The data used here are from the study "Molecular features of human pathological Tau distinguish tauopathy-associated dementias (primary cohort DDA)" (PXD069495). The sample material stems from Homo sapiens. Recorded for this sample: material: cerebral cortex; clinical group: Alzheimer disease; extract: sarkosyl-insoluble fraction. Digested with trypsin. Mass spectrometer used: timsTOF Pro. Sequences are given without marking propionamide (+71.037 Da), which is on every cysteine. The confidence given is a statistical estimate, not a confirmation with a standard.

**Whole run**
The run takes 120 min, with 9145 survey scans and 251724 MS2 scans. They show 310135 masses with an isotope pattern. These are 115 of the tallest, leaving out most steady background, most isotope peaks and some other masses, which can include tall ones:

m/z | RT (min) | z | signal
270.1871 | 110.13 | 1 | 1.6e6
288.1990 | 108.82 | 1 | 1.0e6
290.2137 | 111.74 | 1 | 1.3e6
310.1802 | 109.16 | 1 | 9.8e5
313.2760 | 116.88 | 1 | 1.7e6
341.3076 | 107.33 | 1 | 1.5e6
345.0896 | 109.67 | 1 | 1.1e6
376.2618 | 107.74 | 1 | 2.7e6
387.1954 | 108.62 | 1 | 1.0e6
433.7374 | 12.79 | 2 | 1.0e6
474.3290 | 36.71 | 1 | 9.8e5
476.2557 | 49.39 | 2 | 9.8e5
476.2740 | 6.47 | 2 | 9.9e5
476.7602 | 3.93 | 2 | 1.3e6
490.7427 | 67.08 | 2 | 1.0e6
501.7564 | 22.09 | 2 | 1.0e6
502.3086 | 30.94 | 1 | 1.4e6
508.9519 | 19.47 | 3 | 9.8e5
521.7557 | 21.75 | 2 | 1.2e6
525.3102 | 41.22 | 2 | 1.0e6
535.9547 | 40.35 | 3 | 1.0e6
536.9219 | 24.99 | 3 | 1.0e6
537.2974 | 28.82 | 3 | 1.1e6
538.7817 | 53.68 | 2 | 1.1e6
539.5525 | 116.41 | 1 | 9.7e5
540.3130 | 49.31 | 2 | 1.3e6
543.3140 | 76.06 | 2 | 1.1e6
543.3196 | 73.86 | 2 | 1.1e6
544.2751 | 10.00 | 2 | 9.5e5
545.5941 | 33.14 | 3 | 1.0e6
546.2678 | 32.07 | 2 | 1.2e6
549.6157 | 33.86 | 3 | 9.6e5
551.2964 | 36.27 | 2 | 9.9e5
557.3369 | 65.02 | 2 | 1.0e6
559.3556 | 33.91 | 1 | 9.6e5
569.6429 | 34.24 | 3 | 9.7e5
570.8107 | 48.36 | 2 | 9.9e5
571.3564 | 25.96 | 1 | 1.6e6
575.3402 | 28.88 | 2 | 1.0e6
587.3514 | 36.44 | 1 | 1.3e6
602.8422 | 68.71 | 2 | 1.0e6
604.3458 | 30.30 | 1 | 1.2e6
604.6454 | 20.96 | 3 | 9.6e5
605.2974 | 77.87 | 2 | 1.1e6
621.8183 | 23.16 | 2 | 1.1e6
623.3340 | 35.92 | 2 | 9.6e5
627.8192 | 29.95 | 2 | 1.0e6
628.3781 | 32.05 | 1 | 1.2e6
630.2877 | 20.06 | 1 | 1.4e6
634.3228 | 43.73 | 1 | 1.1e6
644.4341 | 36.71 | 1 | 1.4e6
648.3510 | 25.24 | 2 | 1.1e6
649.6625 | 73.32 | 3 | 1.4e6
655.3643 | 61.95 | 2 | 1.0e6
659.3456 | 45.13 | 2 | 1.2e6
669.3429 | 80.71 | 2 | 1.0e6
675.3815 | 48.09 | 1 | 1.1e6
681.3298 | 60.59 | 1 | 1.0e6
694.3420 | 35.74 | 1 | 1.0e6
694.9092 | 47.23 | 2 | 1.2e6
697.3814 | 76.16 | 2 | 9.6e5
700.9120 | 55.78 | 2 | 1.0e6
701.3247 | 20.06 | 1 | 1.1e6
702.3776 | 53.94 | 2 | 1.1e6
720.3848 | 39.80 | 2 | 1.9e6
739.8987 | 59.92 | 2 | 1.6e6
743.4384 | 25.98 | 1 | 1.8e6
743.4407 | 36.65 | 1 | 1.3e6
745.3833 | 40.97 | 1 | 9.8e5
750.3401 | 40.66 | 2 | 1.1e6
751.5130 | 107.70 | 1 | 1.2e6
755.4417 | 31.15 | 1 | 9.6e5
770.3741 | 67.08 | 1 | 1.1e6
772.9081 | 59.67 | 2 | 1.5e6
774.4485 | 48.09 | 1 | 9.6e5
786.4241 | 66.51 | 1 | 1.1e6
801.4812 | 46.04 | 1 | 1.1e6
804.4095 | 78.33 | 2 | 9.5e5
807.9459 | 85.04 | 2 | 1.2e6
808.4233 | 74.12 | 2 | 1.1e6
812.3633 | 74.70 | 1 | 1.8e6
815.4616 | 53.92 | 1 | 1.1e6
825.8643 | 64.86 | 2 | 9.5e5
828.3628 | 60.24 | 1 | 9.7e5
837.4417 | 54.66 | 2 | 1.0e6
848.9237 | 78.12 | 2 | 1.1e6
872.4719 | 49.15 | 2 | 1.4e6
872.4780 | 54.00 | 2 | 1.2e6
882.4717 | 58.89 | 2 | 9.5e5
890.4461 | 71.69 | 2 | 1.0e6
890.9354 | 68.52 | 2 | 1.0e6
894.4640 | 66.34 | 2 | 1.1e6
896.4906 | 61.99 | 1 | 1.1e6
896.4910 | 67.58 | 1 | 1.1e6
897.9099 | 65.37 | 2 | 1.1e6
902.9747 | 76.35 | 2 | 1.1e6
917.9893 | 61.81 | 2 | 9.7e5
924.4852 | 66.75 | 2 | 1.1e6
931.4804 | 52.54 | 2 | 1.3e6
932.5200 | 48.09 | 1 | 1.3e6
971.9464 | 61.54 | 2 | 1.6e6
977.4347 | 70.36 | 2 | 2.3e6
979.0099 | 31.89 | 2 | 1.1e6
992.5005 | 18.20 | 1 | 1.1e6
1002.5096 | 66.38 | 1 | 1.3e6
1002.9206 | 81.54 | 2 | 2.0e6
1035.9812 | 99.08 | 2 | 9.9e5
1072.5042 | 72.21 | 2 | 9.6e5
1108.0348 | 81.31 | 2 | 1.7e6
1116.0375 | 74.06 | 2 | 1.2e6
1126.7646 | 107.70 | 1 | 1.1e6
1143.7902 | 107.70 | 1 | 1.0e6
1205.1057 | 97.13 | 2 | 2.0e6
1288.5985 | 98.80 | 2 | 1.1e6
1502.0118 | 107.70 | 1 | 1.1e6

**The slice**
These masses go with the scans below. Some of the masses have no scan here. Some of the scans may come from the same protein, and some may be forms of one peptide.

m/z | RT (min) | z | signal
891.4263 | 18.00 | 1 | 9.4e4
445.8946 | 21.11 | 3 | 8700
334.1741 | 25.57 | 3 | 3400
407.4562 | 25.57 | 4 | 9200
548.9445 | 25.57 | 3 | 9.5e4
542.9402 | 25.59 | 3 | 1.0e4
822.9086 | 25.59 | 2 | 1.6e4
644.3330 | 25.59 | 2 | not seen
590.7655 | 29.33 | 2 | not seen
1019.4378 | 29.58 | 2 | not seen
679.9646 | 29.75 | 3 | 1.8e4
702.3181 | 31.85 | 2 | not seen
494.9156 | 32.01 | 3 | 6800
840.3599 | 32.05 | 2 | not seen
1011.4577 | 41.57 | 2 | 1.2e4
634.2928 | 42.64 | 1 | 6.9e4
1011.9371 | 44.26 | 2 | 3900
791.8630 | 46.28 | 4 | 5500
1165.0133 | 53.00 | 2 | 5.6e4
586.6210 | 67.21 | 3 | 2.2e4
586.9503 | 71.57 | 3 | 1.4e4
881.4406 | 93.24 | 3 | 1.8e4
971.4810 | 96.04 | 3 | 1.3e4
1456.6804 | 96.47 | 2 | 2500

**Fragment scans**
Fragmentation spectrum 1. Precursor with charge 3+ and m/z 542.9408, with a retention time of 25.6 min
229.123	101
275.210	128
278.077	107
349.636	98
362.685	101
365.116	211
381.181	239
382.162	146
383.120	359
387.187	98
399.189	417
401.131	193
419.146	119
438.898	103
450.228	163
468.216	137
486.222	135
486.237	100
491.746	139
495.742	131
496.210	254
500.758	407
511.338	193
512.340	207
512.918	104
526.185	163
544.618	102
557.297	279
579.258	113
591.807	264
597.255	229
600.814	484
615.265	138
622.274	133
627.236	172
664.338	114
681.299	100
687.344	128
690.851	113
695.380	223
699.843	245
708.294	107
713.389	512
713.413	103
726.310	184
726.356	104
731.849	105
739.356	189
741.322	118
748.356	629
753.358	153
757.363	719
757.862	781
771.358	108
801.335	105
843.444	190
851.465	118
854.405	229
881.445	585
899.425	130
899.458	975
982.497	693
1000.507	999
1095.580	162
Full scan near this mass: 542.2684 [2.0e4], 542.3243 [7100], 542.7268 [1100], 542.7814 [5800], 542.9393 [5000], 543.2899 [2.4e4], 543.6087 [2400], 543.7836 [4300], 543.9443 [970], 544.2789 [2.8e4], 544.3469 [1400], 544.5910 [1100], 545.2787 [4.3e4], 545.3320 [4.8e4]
Putative IDs: {"IDES[-18.0106]SLTGESDHVKK": "35%", "IDE[-18.0106]SSLTGESDHVKK": "25%", "IDESS[-18.0106]LTGESDHVKK": "25%"}
Protein: Plasma membrane calcium-transporting ATPase 1 (ATP2B1, P20020) (or a close relative)
Peak labels, assuming the first: 1000.507 = y9 | 899.458 = y8 | 757.862 = y14++ iso1 | 757.363 = y14++ | 982.497 = y9-H2O | 748.356 = y14-H2O++ | 881.445 = y8-H2O | 713.389 = y6 | 600.814 = y11++ | 399.189 = ES[-18.0106]SL internal | 500.758 = y9++ | 557.297 = y10++ | 591.807 = y11-H2O++ | 496.210 = b5-H2O | 699.843 = y13++ | 695.380 = y6-H2O | 401.131 = DES[-18.0106]S internal | 511.338 = y4 | 450.228 = y8++ | 1095.580 = y10-H2O | 491.746 = y9-H2O++ | 275.210 = y2 | 690.851 = y13-H2O++ | 731.849 = b14-H2O++ | 229.123 = b2

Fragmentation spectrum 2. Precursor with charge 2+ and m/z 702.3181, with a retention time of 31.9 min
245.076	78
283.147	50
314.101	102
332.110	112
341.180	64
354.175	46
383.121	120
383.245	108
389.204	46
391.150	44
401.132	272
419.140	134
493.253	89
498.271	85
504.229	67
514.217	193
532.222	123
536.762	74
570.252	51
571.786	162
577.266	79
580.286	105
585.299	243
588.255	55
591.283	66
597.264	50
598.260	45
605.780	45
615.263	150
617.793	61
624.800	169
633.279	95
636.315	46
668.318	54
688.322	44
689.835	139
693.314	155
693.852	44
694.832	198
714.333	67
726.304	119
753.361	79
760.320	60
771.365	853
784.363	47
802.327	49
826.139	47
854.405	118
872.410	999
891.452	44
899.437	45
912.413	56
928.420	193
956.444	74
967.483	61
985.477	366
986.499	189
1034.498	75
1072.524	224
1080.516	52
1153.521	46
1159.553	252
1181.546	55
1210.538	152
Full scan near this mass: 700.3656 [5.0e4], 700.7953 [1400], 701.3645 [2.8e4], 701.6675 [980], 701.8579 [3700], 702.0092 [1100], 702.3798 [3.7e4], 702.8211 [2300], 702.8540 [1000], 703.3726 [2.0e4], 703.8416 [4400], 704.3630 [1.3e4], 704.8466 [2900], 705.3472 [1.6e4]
Putative IDs: {"DESSLTGESDHVK": "99%"}
Protein: Plasma membrane calcium-transporting ATPase 1 (ATP2B1, P20020) (or a close relative)
Peak labels: 872.410 = y8 | 771.365 = y7 | 985.477 = y9 | 401.132 = b4-H2O | 1159.553 = y11 | 585.299 = y5 | 1072.524 = y10 | 514.217 = b5-H2O | 693.314 = p-H2O++ | 615.263 = b6-H2O | 419.140 = b4 | 532.222 = b5 | 854.405 = y8-H2O | 332.110 = b3 | 383.245 = y3 | 580.286 = y11++ | 314.101 = b3-H2O | 633.279 = b6 | 493.253 = y9++ | 498.271 = y4 | 753.361 = y7-H2O | 245.076 = b2 | 536.762 = y10++ | 714.333 = y6 | 504.229 = a5 | 967.483 = y9-H2O | 389.204 = SSLT internal

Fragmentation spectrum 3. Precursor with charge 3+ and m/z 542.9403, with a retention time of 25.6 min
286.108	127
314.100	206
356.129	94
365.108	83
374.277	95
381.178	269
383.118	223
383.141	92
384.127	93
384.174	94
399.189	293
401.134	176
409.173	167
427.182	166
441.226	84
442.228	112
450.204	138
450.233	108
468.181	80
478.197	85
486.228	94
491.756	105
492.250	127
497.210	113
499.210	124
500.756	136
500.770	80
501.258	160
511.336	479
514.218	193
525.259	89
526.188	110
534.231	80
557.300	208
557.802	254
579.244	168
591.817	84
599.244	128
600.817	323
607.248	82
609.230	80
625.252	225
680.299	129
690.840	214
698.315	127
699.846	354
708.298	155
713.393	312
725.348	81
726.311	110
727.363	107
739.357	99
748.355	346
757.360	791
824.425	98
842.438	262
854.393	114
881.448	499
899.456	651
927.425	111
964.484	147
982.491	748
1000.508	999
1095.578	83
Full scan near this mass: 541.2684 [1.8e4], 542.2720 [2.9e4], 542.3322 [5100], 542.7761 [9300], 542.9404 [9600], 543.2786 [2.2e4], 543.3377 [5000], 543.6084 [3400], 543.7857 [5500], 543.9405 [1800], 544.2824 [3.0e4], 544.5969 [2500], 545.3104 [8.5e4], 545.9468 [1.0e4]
Putative IDs: {"IDES[-18.0106]SLTGESDHVKK": "50%", "IDE[-18.0106]SSLTGESDHVKK": "35%"}
Protein: Plasma membrane calcium-transporting ATPase 1 (ATP2B1, P20020) (or a close relative), if the peptide is right
Peak labels, assuming the first: 1000.508 = y9 | 757.360 = y14++ | 982.491 = y9-H2O | 899.456 = y8 | 881.448 = y8-H2O | 511.336 = y4 | 699.846 = y13++ | 748.355 = y14-H2O++ | 600.817 = y11++ | 713.393 = y6 | 399.189 = a4 | 842.438 = y7 | 557.802 = y10++ iso1 | 690.840 = y13-H2O++ | 557.300 = y10++ | 314.100 = DES[-18.0106] internal | 514.218 = b5 | 401.134 = DES[-18.0106]S internal | 409.173 = b4-H2O | 427.182 = b4 | 501.258 = y9++ iso1 | 500.756 = y9++ | 450.233 = y8++ | 491.756 = y9-H2O++ | 824.425 = y7-H2O | 374.277 = y3 | 441.226 = y8-H2O++ | 1095.578 = y10-H2O

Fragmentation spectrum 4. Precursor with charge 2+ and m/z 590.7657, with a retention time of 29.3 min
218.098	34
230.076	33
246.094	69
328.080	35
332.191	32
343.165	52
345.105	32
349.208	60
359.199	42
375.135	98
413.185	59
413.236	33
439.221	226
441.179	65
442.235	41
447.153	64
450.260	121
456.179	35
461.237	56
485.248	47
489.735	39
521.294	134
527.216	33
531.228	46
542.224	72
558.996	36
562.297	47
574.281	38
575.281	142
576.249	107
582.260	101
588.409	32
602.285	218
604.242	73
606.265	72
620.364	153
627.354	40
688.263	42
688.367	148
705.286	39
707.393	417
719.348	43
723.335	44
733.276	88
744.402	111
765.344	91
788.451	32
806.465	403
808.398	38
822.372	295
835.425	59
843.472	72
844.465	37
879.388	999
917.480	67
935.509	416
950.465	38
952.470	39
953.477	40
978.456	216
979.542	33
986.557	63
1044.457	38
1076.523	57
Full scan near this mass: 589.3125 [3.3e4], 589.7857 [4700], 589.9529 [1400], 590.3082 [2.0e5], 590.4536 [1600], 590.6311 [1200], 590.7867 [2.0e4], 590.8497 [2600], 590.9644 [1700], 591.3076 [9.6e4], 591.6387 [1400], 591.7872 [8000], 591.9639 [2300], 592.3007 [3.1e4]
Putative IDs: {"SDVGGYYYEK": "99%"}
Protein: Microtubule-associated protein 1B (MAP1B, P46821)
Peak labels: 879.388 = y7 | 822.372 = y6 | 439.221 = y3 | 602.285 = y4 | 978.456 = y8 | 765.344 = y5 | 441.179 = GGYY internal | 489.735 = y8++ | 456.179 = YYE internal

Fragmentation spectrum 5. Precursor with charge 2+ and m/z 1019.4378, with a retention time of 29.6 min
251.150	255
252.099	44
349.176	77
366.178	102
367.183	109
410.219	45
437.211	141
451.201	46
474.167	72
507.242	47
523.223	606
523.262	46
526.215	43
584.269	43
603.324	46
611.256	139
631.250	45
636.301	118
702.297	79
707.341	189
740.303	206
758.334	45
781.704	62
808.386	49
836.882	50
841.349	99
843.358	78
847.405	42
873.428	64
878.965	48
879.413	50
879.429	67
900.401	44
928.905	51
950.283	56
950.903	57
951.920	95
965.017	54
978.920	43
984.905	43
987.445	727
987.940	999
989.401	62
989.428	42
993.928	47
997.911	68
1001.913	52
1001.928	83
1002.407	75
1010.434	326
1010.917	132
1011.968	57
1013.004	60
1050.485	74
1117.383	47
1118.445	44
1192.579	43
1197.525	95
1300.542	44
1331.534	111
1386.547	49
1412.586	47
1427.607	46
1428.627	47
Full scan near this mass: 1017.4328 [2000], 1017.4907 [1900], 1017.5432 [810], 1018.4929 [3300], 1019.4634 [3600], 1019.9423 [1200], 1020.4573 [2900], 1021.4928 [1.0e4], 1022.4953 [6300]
Putative IDs: {"HLDACETM[+15.9949]GNATAICSDK": "99%"}
Protein: Plasma membrane calcium-transporting ATPase 1 (ATP2B1, P20020) (or a close relative)
Peak labels: 523.223 = y4 | 1010.434 = p-H2O++ | 251.150 = b2 | 740.303 = b6 | 707.341 = y6 | 437.211 = b4 | 611.256 = b5 | 1010.917 = p-NH3++ | 636.301 = y5 | 1331.534 = b12 | 366.178 = b3 | 841.349 = b7 | 1197.525 = y11 | 349.176 = y3 | 1050.485 = y10 | 879.429 = y8 | 950.903 = y17++ | 808.386 = y7 | 1427.607 = y13 | 758.334 = b14++

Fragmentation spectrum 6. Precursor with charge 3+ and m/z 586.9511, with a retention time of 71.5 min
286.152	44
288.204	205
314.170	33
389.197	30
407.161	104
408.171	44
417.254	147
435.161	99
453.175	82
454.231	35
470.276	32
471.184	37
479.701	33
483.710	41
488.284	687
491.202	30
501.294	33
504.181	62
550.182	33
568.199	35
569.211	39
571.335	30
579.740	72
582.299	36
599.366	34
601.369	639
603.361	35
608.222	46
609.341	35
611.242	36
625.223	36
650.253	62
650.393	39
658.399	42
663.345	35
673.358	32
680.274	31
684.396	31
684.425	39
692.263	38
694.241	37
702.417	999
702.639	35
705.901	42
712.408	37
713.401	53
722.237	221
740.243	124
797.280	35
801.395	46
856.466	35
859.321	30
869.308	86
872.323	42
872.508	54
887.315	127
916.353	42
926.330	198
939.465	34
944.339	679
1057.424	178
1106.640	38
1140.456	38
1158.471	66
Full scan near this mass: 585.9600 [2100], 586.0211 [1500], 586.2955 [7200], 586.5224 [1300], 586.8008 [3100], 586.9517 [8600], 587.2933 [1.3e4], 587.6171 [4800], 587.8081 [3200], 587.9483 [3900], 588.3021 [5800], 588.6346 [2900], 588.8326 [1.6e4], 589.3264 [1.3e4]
Putative IDs: {"EAN[+0.9840]HDGDFGITLAELR": "95%"}
Protein: Plasma membrane calcium-transporting ATPase 1 (ATP2B1, P20020)
Peak labels: 702.417 = y6 | 488.284 = y4 | 944.339 = b9 | 601.369 = y5 | 722.237 = b7-H2O | 288.204 = y2 | 926.330 = b9-H2O | 1057.424 = b10 | 887.315 = b8 | 740.243 = b7 | 435.161 = b4-H2O | 869.308 = b8-H2O | 453.175 = b4 | 579.740 = b11++ | 1158.471 = b11 | 1140.456 = b11-H2O | 625.223 = b6 | 568.199 = b5 | 501.294 = y9-H2O++ | 314.170 = LAE internal | 470.276 = y4-H2O | 859.321 = a8

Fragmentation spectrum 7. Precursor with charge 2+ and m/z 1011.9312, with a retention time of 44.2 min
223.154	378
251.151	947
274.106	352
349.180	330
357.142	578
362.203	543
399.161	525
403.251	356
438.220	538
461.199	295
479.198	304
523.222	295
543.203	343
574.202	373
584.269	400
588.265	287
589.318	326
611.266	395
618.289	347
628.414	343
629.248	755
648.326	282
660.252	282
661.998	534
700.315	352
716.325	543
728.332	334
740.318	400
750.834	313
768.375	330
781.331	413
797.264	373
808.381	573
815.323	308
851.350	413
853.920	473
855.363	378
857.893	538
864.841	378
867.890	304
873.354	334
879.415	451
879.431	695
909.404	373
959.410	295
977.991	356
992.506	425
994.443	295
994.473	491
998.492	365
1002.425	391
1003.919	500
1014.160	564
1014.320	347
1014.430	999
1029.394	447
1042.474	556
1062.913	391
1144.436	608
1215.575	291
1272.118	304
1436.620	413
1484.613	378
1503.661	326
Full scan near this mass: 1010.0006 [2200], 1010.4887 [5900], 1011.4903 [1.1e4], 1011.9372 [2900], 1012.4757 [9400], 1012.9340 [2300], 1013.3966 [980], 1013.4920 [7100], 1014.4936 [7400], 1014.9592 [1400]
Putative IDs: {"HLDACETMGN[+0.9840]ATAICSDK": "45%"}
Protein: Plasma membrane calcium-transporting ATPase 1 (ATP2B1, P20020) (or a close relative), if the peptide is right
Peak labels: 251.151 = b2 | 879.431 = y8 | 1144.436 = b10 | 808.381 = y7 | 1029.394 = b9 | 611.266 = b5 | 223.154 = a2 | 618.289 = y5-H2O | 750.834 = b14++ | 523.222 = y4 | 994.443 = y9

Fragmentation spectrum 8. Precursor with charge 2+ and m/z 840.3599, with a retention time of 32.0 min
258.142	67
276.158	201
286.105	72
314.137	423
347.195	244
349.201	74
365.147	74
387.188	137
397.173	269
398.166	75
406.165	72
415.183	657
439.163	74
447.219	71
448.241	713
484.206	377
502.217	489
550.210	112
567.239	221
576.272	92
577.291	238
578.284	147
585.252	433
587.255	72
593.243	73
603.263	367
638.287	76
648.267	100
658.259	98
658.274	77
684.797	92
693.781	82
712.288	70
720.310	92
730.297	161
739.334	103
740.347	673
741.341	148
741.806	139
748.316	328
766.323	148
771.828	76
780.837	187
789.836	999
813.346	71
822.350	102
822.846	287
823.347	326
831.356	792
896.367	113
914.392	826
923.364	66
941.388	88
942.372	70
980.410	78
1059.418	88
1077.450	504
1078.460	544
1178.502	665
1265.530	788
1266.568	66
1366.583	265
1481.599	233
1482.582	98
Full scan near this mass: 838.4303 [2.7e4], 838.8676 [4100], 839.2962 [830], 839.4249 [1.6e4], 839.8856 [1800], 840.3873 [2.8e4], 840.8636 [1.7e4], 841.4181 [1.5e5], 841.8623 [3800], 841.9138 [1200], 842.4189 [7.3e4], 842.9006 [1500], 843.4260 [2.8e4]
Putative IDs: {"TPDTSTYCYETAEK": "99%"}
Protein: Microtubule-associated protein 1B (MAP1B, P46821)
Peak labels: 789.836 = y13++ | 914.392 = y7 | 831.356 = p-H2O++ | 1265.530 = y10 | 448.241 = y4 | 740.347 = y6 | 1178.502 = y9 | 415.183 = b4 | 1078.460 = y8 iso1 | 1077.450 = y8 | 502.217 = b5 | 585.252 = b6-H2O | 314.137 = b3 | 484.206 = b5-H2O | 603.263 = b6 | 748.316 = b7-H2O | 397.173 = b4-H2O | 1366.583 = y11 | 347.195 = y3 | 577.291 = y5 | 1481.599 = y12 | 276.158 = y2 | 780.837 = y13-H2O++ | 766.323 = b7 | 387.188 = a4 | 896.367 = y7-H2O | 439.163 = TYC internal | 258.142 = y2-H2O

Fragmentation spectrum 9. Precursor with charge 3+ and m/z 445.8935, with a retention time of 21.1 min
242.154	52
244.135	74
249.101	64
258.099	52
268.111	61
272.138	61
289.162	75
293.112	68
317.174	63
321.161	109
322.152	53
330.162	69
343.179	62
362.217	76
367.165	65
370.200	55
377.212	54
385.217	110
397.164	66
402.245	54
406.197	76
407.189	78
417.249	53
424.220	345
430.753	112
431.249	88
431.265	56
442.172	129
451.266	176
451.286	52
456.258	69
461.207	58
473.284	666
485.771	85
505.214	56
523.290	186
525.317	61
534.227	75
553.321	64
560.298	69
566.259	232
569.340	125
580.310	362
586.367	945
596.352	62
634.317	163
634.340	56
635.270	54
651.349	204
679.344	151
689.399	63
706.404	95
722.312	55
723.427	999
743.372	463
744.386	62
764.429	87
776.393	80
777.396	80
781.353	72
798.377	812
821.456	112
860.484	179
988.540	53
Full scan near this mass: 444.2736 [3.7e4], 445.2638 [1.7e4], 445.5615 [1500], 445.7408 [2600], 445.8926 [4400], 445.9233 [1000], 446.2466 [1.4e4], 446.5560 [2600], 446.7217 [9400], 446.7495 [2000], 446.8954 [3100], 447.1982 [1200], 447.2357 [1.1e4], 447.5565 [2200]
Putative IDs: {"DTMQHHLALNR": "99%"}
Protein: Microtubule-associated protein 1B (MAP1B, P46821)
Peak labels: 723.427 = y6 | 586.367 = y5 | 473.284 = y4 | 860.484 = y7 | 569.340 = y5-NH3 | 385.217 = y3-NH3 | 706.404 = y6-NH3 | 362.217 = y6++ | 289.162 = y2 | 534.227 = MQHH internal | 456.258 = y4-NH3 | 560.298 = y9++ | 397.164 = MQH internal | 272.138 = y2-NH3 | 402.245 = y3 | 988.540 = y8

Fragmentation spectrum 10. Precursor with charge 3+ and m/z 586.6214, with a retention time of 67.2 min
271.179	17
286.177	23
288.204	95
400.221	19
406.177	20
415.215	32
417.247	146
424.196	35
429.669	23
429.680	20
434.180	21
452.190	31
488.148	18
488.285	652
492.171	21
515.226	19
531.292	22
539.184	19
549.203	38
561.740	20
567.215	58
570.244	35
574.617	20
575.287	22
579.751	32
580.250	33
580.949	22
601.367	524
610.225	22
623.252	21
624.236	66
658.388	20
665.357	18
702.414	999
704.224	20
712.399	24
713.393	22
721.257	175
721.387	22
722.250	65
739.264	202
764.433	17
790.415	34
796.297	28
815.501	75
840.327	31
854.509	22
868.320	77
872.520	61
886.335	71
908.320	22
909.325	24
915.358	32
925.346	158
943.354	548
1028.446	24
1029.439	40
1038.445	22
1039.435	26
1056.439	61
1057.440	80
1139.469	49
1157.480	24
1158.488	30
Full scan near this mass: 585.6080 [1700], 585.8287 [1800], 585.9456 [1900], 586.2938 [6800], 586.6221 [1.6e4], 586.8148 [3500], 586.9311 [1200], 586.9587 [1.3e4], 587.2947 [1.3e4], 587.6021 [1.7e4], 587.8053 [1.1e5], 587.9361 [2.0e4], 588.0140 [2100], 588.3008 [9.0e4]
Against scan 6, this peptide measures about 0.99 Da lighter. Shared peaks include that scan's y2, y4, y5 and y6. Shifted by that mass: that scan's b4 to 452.190, b5 to 567.215, b6 to 624.236, b7 to 739.264, b8 to 886.335.
Putative IDs: {"EANHDGDFGITLAELR": "99%"}
Protein: Plasma membrane calcium-transporting ATPase 1 (ATP2B1, P20020)
Peak labels: 702.414 = y6 | 488.285 = y4 | 943.354 = b9 | 601.367 = y5 | 739.264 = b7 | 721.257 = b7-H2O | 925.346 = b9-H2O | 417.247 = y3 | 288.204 = y2 | 1057.440 = b10 iso1 | 868.320 = b8-H2O | 815.501 = y7 | 886.335 = b8 | 624.236 = b6 | 872.520 = y8 | 1056.439 = b10 | 567.215 = b5 | 1139.469 = b11-H2O | 549.203 = b5-H2O | 424.196 = a4 | 570.244 = b11-H2O++ | 915.358 = a9 | 452.190 = b4 | 1158.488 = b11 iso1 | 1028.446 = a10 | 1157.480 = b11 | 286.177 = TLA internal | 580.949 = p-NH3+++ | 854.509 = y8-H2O | 434.180 = b4-H2O | 400.221 = y3-NH3 | 271.179 = y2-NH3

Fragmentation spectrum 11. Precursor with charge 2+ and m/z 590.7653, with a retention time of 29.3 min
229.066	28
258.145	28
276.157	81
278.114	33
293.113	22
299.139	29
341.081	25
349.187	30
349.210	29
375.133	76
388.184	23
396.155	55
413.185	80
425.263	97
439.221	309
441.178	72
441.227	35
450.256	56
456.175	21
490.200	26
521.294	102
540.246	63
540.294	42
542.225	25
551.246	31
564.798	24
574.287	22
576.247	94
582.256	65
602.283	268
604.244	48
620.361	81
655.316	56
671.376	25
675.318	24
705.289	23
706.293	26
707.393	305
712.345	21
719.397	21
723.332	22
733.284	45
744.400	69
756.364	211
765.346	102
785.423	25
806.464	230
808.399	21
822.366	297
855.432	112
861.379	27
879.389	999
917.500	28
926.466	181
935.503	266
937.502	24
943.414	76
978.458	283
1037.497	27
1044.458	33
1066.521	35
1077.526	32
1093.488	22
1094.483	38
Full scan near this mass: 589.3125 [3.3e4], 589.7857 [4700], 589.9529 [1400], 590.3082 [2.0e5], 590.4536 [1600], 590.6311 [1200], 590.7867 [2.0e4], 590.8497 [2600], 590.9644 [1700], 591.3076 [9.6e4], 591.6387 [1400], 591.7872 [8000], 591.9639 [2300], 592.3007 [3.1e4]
Same precursor as scan 4 and at about the same time. The peaks in common include scan 4's y3, y4, y5, y6, y7 and y8.
Putative IDs: {"SDVGGYYYEK": "99%"}
Protein: Microtubule-associated protein 1B (MAP1B, P46821)
Peak labels: 879.389 = y7 | 439.221 = y3 | 822.366 = y6 | 978.458 = y8 | 602.283 = y4 | 765.346 = y5 | 276.157 = y2 | 441.178 = GGYY internal | 278.114 = GGY internal | 258.145 = y2-H2O | 861.379 = y7-H2O | 490.200 = YYY internal | 1093.488 = y9 | 293.113 = YE internal | 456.175 = YYE internal

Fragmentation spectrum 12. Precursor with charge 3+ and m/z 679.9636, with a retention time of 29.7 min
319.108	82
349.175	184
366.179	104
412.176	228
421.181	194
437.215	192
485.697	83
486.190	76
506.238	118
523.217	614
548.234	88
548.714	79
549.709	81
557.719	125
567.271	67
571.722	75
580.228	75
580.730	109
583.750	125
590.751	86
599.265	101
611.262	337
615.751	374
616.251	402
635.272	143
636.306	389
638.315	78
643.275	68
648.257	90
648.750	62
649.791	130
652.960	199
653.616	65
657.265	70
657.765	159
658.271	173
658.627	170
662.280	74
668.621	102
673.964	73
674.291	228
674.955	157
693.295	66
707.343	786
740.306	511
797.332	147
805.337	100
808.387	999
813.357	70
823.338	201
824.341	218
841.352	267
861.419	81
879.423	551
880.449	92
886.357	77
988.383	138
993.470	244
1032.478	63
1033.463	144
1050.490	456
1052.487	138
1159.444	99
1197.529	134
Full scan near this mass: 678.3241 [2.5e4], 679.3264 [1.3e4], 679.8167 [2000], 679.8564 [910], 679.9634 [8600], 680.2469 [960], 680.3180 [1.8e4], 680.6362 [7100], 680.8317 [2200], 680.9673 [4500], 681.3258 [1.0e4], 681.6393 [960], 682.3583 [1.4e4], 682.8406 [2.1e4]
The same neutral mass as scan 5, at another charge and at about the same time. Recurring here: scan 5's y3, y4, y5, y6, y7, y8, y10 and y11.
Putative IDs: {"HLDACETM[+15.9949]GNATAICSDK": "99%"}
Protein: Plasma membrane calcium-transporting ATPase 1 (ATP2B1, P20020) (or a close relative)
Peak labels: 808.387 = y7 | 707.343 = y6 | 523.217 = y4 | 879.423 = y8 | 740.306 = b6 | 1050.490 = y10 | 616.251 = b11++ iso1 | 636.306 = y5 | 615.751 = b11++ | 611.262 = b5 | 841.352 = b7 | 993.470 = y9 | 412.176 = b7-H2O++ | 674.291 = p-NH3+++ | 823.338 = b7-H2O | 421.181 = b7++ | 437.215 = b4 | 349.175 = y3 | 658.271 = b12-NH3++ iso1 | 658.627 = p-CH4SO+++ | 657.765 = b12-NH3++ | 1033.463 = y10-NH3 | 988.383 = b8 | 1197.529 = y11 | 649.791 = y12++ | 366.179 = b3 | 599.265 = y11++ | 1159.444 = b10 | 590.751 = y11-NH3++ | 485.697 = b8-H2O++ | 319.108 = M[+15.9949]GN internal | 861.419 = y8-H2O | 571.722 = b10-NH3++ | 580.228 = b10++ | 673.964 = p-H2O+++ | 657.265 = b12-H2O++ | 813.357 = a7 | 567.271 = y11-CH4SO++ | 1032.478 = y10-H2O

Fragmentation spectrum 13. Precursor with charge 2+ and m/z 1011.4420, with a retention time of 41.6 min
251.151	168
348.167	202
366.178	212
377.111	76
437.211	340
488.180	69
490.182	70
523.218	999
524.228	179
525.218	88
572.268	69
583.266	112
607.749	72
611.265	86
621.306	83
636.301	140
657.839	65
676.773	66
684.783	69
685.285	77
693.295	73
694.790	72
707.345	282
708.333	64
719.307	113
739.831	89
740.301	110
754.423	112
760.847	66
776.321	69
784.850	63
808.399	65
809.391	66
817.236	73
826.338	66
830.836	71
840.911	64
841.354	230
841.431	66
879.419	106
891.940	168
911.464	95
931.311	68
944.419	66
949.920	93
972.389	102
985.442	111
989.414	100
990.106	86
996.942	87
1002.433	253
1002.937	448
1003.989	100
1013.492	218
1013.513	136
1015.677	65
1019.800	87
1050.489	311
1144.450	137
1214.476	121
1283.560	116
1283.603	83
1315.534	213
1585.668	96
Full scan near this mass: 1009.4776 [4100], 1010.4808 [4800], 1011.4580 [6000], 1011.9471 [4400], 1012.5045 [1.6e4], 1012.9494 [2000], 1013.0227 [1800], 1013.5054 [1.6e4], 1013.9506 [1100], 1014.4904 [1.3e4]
Against scan 5, the neutral mass is about 15.99 Da lighter. The peaks in common include scan 5's b6, b7, y4, y5, y6, y7, y8 and y10. Moved by the same mass: that scan's b12 to 1315.534.
Putative IDs: {"HLDACETMGNATAICSDK": "99%"}
Protein: Plasma membrane calcium-transporting ATPase 1 (ATP2B1, P20020) (or a close relative)
Peak labels: 523.218 = y4 | 1002.937 = p-NH3++ | 437.211 = b4 | 1050.489 = y10 | 707.345 = y6 | 1002.433 = p-H2O++ | 841.354 = b7 | 1315.534 = b12 | 366.178 = b3 | 348.167 = b3-H2O | 251.151 = b2 | 636.301 = y5 | 1214.476 = b11 | 583.266 = a5 | 740.301 = b6 | 879.419 = y8 | 972.389 = b8 | 1585.668 = y14 | 611.265 = b5 | 685.285 = b13-NH3++ | 377.111 = CSD internal | 607.749 = b11++ | 684.783 = b13-H2O++ | 808.399 = y7

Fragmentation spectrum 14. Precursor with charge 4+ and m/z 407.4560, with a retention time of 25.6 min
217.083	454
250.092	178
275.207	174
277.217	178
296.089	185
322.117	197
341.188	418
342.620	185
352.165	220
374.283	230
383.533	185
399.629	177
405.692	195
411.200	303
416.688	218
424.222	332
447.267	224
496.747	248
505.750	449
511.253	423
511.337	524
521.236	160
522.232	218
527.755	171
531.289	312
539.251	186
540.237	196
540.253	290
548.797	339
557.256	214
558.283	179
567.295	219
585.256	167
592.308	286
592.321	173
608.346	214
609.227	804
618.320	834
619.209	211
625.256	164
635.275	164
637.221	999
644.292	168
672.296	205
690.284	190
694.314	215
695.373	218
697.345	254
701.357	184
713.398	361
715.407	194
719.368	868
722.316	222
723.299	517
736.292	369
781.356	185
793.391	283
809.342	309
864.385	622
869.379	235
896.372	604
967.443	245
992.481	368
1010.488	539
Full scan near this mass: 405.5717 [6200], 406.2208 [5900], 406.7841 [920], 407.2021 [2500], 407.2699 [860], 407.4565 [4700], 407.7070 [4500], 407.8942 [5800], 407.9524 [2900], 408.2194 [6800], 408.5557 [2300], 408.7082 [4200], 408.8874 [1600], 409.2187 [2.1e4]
Putative IDs: {"IDESSLT[-18.0106]GESDHVKK": "10%", "IDES[-18.0106]SLTGESDHVKK": "5%", "IDESS[-18.0106]LTGESDHVKK": "5%", "ID[-18.0106]ESSLTGESDHVKK": "5%"}
Protein: Plasma membrane calcium-transporting ATPase 1 (ATP2B1, P20020) (or a close relative), if the peptide is right
Peak labels, assuming the first: 511.337 = y4 | 713.398 = y6 | 374.283 = y3 | 695.373 = y6-H2O | 608.346 = y5-H2O | 275.207 = y2

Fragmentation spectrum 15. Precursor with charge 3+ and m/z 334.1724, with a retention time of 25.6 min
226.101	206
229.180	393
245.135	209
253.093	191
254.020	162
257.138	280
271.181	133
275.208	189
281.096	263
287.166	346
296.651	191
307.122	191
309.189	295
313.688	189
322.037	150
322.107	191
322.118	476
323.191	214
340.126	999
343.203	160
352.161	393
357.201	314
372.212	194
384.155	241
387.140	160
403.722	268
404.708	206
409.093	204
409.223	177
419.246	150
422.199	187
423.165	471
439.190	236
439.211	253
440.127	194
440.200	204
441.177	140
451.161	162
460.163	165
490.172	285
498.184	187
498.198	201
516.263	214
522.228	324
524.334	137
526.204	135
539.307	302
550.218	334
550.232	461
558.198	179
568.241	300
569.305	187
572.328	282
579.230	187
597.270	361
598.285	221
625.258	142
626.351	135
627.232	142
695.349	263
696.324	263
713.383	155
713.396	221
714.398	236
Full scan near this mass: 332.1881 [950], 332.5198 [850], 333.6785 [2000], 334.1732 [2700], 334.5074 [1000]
Putative IDs: unassigned

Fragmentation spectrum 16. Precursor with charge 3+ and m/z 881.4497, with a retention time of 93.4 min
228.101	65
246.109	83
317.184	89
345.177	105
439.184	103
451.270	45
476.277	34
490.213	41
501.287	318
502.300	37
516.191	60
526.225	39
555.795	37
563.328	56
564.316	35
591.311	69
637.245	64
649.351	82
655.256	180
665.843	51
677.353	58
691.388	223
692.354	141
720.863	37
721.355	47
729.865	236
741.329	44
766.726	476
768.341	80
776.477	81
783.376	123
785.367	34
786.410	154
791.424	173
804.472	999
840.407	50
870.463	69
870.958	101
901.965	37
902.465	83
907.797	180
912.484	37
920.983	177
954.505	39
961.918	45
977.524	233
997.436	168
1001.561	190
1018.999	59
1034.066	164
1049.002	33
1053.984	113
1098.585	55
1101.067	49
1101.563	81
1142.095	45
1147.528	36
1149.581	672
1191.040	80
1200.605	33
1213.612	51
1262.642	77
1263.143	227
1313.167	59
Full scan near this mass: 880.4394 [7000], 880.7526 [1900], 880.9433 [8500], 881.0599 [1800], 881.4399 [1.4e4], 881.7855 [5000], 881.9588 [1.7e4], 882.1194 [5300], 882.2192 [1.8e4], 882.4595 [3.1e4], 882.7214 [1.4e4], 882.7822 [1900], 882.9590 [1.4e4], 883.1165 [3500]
Putative IDs: {"SSAVPPGLPVYLDLCYIPNHSNSK": "60%"}
Protein: Microtubule-associated protein 1B (MAP1B, P46821), if the peptide is right
Peak labels: 1149.581 = y20++ | 783.376 = y7 | 345.177 = b4 | 317.184 = a4 | 246.109 = b3 | 1101.563 = y19++ iso1 | 228.101 = b3-H2O | 1101.067 = y19++
Apparently also in the isolation window: LIQHAQIPPEDSEIITNM[+15.9949]AHLGVPIVTDSTLR, charge 4, m/z 881.97; its peaks: 563.328 = b5 | 591.311 = y5 | 691.388 = b6 | 692.354 = y6 | 791.424 = y7 | 804.472 = b7 | 1001.561 = y9

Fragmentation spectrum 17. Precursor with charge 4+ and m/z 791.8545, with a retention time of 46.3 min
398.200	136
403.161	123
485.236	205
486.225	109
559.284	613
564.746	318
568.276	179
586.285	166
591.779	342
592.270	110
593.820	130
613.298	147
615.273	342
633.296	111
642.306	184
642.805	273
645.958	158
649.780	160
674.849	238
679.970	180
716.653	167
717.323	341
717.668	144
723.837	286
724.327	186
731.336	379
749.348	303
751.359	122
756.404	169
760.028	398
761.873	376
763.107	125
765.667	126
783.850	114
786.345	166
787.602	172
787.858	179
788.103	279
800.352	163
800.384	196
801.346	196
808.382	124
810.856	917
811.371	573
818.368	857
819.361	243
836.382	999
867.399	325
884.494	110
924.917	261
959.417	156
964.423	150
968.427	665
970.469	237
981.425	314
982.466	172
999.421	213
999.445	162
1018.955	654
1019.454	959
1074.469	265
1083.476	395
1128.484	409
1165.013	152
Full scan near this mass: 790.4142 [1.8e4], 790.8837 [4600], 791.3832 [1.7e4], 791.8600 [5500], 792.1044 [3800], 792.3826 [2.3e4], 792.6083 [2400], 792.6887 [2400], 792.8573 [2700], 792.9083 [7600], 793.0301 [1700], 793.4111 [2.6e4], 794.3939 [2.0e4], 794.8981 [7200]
Putative IDs: {"PTQASTYSYETSDLCYTAEKKS[+79.9663]PSEAR": "60%", "TPQASTYSYETSDLCYTAEKKS[+79.9663]PSEAR": "15%"}
Peak labels, assuming the first: 836.382 = b8 | 1019.454 = y17++ iso1 | 810.856 = y13++ | 818.368 = b8-H2O | 968.427 = y16++ | 1018.955 = y17++ | 559.284 = y5 | 1128.484 = b10 | 1083.476 = y18++ | 731.336 = b7-H2O | 761.873 = y13-H3PO4++ | 591.779 = y10++ | 867.399 = y14++ | 981.425 = b9-H2O | 749.348 = b7 | 723.837 = y12++ | 788.103 = p-NH3++++ iso2 | 642.805 = y11++ iso1 | 1074.469 = y18-H2O++ | 924.917 = y15++ | 819.361 = b8-NH3 | 674.849 = y12-H3PO4++ | 485.236 = b5 | 642.306 = y11++ | 568.276 = b6-H2O | 787.858 = p-NH3++++ iso1 | 787.602 = p-NH3++++ | 982.466 = y8 | 756.404 = y7-H3PO4 | 586.285 = b6 | 999.445 = b9 | 645.958 = y16+++ | 959.417 = y16-H2O++ | 1165.013 = y19++ | 398.200 = b4 | 808.382 = a8 | 633.296 = y11-H2O++ | 884.494 = y8-H3PO4

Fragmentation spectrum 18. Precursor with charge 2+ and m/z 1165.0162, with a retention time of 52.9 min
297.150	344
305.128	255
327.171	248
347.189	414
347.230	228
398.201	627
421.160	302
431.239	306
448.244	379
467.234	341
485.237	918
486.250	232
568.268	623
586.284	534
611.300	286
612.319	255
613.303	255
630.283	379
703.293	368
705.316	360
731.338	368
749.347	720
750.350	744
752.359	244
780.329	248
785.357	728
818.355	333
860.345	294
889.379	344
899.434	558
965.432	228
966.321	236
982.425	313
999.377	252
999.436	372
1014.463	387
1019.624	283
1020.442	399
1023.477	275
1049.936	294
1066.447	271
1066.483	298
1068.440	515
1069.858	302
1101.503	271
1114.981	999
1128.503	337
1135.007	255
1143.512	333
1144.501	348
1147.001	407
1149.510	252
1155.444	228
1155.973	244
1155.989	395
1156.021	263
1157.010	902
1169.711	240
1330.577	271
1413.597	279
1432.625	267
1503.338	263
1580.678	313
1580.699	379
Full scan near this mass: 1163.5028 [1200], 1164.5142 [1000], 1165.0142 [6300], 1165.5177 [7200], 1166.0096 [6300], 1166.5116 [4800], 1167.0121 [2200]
Putative IDs: {"TPQASTYSYETSDLCYTAEK": "95%"}
Protein: Microtubule-associated protein 1B (MAP1B, P46821)
Peak labels: 485.237 = b5 | 785.357 = y6 | 749.347 = b7 | 398.201 = b4 | 568.268 = b6-H2O | 586.284 = b6 | 347.189 = y3 | 448.244 = y4 | 999.436 = b9 | 731.338 = b7-H2O | 1128.503 = b10 | 818.355 = b8-H2O | 982.425 = b9-NH3 | 1580.678 = y13 | 611.300 = y5 | 1413.597 = b13-H2O | 1330.577 = y11 | 1156.021 = p-H2O++ | 327.171 = b3

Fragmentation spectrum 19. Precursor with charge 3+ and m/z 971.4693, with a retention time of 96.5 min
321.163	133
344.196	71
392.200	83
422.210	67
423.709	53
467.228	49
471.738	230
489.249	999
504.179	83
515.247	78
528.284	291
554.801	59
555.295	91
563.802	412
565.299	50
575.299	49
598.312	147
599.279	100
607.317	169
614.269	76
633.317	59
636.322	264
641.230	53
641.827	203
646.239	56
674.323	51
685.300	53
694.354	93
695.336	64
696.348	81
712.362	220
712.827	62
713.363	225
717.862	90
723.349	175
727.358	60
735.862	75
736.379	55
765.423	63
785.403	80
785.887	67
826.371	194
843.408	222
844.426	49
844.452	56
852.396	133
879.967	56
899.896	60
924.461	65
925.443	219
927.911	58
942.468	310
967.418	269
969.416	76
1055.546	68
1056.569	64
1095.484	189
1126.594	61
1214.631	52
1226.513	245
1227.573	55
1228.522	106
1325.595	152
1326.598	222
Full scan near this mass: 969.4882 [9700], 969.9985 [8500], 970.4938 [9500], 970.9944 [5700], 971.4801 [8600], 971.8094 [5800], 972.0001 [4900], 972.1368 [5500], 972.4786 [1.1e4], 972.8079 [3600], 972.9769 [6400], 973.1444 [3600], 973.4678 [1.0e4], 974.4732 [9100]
Putative IDs: {"QQDLNIMVLASSSTVVMQDESFPACK": "99%"}
Protein: Microtubule-associated protein 1B (MAP1B, P46821)
Peak labels: 489.249 = y4 | 942.468 = b8 | 967.418 = y8 | 636.322 = y5 | 1226.513 = y10 | 1326.598 = y11 iso1 | 843.408 = b7 | 712.362 = b6 | 925.443 = b8-NH3 | 826.371 = b7-NH3 | 1095.484 = y9 | 723.349 = y6 | 1325.595 = y11 | 321.163 = y2 | 852.396 = y7 | 599.279 = b5 | 694.354 = b6-H2O | 392.200 = y3 | 504.179 = MQDE internal | 1055.546 = b9 | 924.461 = b8-H2O | 695.336 = b6-NH3 | 712.827 = y12++ | 1126.594 = b10 | 467.228 = b4-H2O

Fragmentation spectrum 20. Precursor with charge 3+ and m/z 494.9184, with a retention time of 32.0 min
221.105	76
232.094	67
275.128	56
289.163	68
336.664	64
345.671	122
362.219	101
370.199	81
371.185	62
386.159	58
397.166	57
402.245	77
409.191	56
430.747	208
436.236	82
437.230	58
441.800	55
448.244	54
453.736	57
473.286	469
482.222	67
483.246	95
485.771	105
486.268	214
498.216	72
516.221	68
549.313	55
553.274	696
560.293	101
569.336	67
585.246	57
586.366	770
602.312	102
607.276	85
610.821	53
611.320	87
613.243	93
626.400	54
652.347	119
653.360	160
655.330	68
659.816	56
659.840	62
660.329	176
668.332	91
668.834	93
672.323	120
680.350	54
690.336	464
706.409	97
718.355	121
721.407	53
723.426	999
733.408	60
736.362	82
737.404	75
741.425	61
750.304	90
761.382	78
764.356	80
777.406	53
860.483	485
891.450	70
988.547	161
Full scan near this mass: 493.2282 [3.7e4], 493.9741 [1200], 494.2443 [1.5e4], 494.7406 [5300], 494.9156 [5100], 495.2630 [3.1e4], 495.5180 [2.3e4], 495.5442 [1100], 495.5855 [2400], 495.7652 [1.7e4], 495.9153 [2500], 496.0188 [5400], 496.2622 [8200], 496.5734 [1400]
Against scan 9, this peptide measures about 147.07 Da heavier. Shared peaks include scan 9's y3, y4, y5, y6, y6++, y7, y8 and y9++.
Putative IDs: {"FDTMQHHLALNR": "99%"}
Protein: Microtubule-associated protein 1B (MAP1B, P46821)
Peak labels: 723.426 = y6 | 586.366 = y5 | 860.483 = y7 | 473.286 = y4 | 486.268 = y8-NH3++ | 430.747 = y7++ | 988.547 = y8 | 602.312 = y10-NH3++ | 560.293 = y9++ | 362.219 = y6++ | 706.409 = y6-NH3 | 668.834 = y11++ iso1 | 668.332 = y11++ | 402.245 = y3 | 498.216 = TMQH internal | 289.163 = y2 | 569.336 = y5-NH3 | 397.166 = MQH internal | 659.816 = y11-NH3++ | 610.821 = y10++

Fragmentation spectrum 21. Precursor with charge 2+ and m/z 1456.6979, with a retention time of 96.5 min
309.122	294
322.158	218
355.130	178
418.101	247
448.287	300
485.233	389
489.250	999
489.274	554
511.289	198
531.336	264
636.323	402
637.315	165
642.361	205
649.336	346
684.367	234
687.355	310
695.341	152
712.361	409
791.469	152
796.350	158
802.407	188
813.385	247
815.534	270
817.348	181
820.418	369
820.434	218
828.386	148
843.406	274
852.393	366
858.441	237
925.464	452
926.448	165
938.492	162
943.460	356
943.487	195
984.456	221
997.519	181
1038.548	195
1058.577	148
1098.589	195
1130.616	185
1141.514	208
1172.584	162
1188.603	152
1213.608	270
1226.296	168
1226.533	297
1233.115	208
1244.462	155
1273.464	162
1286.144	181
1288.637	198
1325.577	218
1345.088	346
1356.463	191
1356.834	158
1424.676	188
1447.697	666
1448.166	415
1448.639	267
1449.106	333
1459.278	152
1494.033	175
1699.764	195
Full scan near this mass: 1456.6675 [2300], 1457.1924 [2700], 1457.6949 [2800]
The same neutral mass as scan 19, at another charge and at about the same time. Recurring here: scan 19's b6, b7, y4, y5, y7, y10 and y11.
Putative IDs: {"QQDLNIMVLASSSTVVMQDESFPACK": "90%"}
Protein: Microtubule-associated protein 1B (MAP1B, P46821)
Peak labels: 489.250 = y4 | 1447.697 = p-H2O++ | 1448.166 = p-NH3++ | 712.361 = b6 | 636.323 = y5 | 485.233 = b4 | 852.393 = y7 | 1226.533 = y10 | 843.406 = b7 | 1213.608 = b11 | 684.367 = a6 | 1325.577 = y11 | 1038.548 = b9-NH3 | 1699.764 = y15 | 1424.676 = y12 | 355.130 = b3-NH3 | 695.341 = b6-NH3

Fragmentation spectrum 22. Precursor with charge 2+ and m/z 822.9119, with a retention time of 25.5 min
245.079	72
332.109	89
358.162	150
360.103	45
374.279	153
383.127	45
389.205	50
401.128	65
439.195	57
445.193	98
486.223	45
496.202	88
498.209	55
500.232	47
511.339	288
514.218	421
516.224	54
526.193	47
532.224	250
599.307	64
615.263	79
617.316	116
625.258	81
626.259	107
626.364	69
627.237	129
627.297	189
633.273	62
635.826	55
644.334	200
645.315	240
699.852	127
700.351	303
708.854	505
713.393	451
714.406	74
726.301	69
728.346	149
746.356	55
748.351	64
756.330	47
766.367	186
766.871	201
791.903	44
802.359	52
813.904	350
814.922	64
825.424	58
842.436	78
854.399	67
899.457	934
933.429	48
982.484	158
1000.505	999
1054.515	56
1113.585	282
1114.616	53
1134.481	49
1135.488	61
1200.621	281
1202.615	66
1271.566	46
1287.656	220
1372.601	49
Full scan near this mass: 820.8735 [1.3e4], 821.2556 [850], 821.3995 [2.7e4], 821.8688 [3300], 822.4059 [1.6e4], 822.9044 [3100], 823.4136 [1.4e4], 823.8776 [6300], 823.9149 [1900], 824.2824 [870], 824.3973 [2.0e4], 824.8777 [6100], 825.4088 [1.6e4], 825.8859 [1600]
Putative IDs: {"IDESSLTGESDHVKK": "99%"}
Protein: Plasma membrane calcium-transporting ATPase 1 (ATP2B1, P20020) (or a close relative)
Peak labels: 1000.505 = y9 | 899.457 = y8 | 708.854 = y13++ | 713.393 = y6 | 514.218 = b5-H2O | 813.904 = p-H2O++ | 511.339 = y4 | 1113.585 = y10 | 1200.621 = y11 | 532.224 = b5 | 645.315 = b6 | 1287.656 = y12 | 766.871 = y14++ iso1 | 644.334 = y12++ | 627.297 = b6-H2O | 766.367 = y14++ | 982.484 = y9-H2O | 374.279 = y3 | 358.162 = b3 | 728.346 = b7-H2O | 699.852 = y13-H2O++ | 617.316 = a6 | 445.193 = b4 | 332.109 = DES internal | 842.436 = y7 | 245.079 = DE internal | 626.364 = y5 | 1135.488 = b11 iso1 | 439.195 = SDHV internal | 635.826 = y12-NH3++ | 746.356 = b7 | 389.205 = SSLT internal | 1134.481 = b11

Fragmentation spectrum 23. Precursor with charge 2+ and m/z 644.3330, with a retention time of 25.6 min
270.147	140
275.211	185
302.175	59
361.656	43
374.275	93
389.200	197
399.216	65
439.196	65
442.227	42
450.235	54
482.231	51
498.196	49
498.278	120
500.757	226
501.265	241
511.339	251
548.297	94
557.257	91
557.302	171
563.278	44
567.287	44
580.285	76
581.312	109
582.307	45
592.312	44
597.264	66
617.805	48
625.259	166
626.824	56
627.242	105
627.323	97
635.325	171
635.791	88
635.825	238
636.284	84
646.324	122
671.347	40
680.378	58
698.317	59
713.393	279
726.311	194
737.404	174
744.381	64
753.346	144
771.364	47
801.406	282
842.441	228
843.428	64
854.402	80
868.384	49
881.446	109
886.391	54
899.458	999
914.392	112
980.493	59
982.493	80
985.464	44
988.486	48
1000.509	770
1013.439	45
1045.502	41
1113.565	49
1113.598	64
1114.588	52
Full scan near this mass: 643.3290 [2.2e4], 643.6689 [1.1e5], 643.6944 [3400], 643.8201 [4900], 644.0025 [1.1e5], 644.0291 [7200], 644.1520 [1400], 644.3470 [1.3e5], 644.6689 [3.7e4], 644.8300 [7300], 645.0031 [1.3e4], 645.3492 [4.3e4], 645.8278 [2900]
Compared with scan 22, the neutral mass is about 357.16 Da lighter. The peaks in common include scan 22's y3, y4, y6, y7, y8, y9 and y10. Shifted by that mass: that scan's b7 to 389.200 (b4 here).
Putative IDs: {"SSLTGESDHVKK": "99%"}
Protein: Plasma membrane calcium-transporting ATPase 1 (ATP2B1, P20020) (or a close relative)
Peak labels: 899.458 = y8 | 1000.509 = y9 | 713.393 = y6 | 511.339 = y4 | 635.825 = p-NH3++ | 842.441 = y7 | 500.757 = y9++ | 389.200 = b4 | 275.211 = y2 | 635.325 = p-H2O++ | 557.302 = y10++ | 270.147 = b3-H2O | 914.392 = b9 | 881.446 = y8-H2O | 548.297 = y10-H2O++ | 374.275 = y3 | 557.257 = b6-H2O | 982.493 = y9-H2O | 439.196 = SDHV internal | 1113.598 = y10 | 886.391 = a9 | 450.235 = y8++ | 1013.439 = b10 | 985.464 = a10 | 592.312 = y11-NH3++

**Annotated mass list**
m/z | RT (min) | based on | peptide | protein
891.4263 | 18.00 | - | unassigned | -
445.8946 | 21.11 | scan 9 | DTMQHHLALNR | MAP1B
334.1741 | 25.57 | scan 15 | unassigned | -
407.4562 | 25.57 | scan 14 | IDESSLT[-18.0106]GESDHVKK (only a guess) | ATP2B1 (or a close relative), if the peptide is right
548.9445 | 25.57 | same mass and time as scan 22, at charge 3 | IDESSLTGESDHVKK | ATP2B1 (or a close relative)
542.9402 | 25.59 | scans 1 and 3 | IDES[-18.0106]SLTGESDHVKK (only a guess) | ATP2B1 (or a close relative), if the peptide is right
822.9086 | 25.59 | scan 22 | IDESSLTGESDHVKK | ATP2B1 (or a close relative)
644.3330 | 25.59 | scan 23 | SSLTGESDHVKK | ATP2B1 (or a close relative)
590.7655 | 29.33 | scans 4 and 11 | SDVGGYYYEK | MAP1B
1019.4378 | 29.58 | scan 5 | HLDACETM[+15.9949]GNATAICSDK | ATP2B1 (or a close relative)
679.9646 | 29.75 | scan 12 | HLDACETM[+15.9949]GNATAICSDK | ATP2B1 (or a close relative)
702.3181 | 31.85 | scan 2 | DESSLTGESDHVK | ATP2B1 (or a close relative)
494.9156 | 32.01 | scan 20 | FDTMQHHLALNR | MAP1B
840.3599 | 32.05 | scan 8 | TPDTSTYCYETAEK | MAP1B
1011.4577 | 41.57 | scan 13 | HLDACETMGNATAICSDK | ATP2B1 (or a close relative)
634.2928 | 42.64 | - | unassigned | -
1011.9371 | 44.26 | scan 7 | HLDACETMGN[+0.9840]ATAICSDK (only a guess) | ATP2B1 (or a close relative), if the peptide is right
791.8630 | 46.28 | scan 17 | PTQASTYSYETSDLCYTAEKKS[+79.9663]PSEAR (uncertain) | -
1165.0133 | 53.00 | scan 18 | TPQASTYSYETSDLCYTAEK | MAP1B
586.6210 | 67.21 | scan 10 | EANHDGDFGITLAELR | ATP2B1
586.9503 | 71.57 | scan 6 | EAN[+0.9840]HDGDFGITLAELR | ATP2B1
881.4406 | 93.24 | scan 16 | SSAVPPGLPVYLDLCYIPNHSNSK (uncertain) | MAP1B, if the peptide is right
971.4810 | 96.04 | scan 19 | QQDLNIMVLASSSTVVMQDESFPACK | MAP1B
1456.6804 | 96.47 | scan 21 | QQDLNIMVLASSSTVVMQDESFPACK | MAP1B

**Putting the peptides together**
- Scans 1, 2, 5, 6, 10, 12, 13, 22 and 23: 5 peptides of Plasma membrane calcium-transporting ATPase 1 (ATP2B1, P20020). These scans cover residues 20-35, 238-252 and 459-476 of its 1220 residues. 4 of the peptides could also come from a close relative. Scans 3, 7 and 14 may belong here too.
- Scans 4, 8, 9, 11, 18, 19, 20 and 21: 6 peptides of Microtubule-associated protein 1B (MAP1B, P46821). These scans cover residues 1838-1849, 1899-1908, 2034-2047, 2051-2070 and 2440-2465 of its 2468 residues. Scan 16 may belong here too.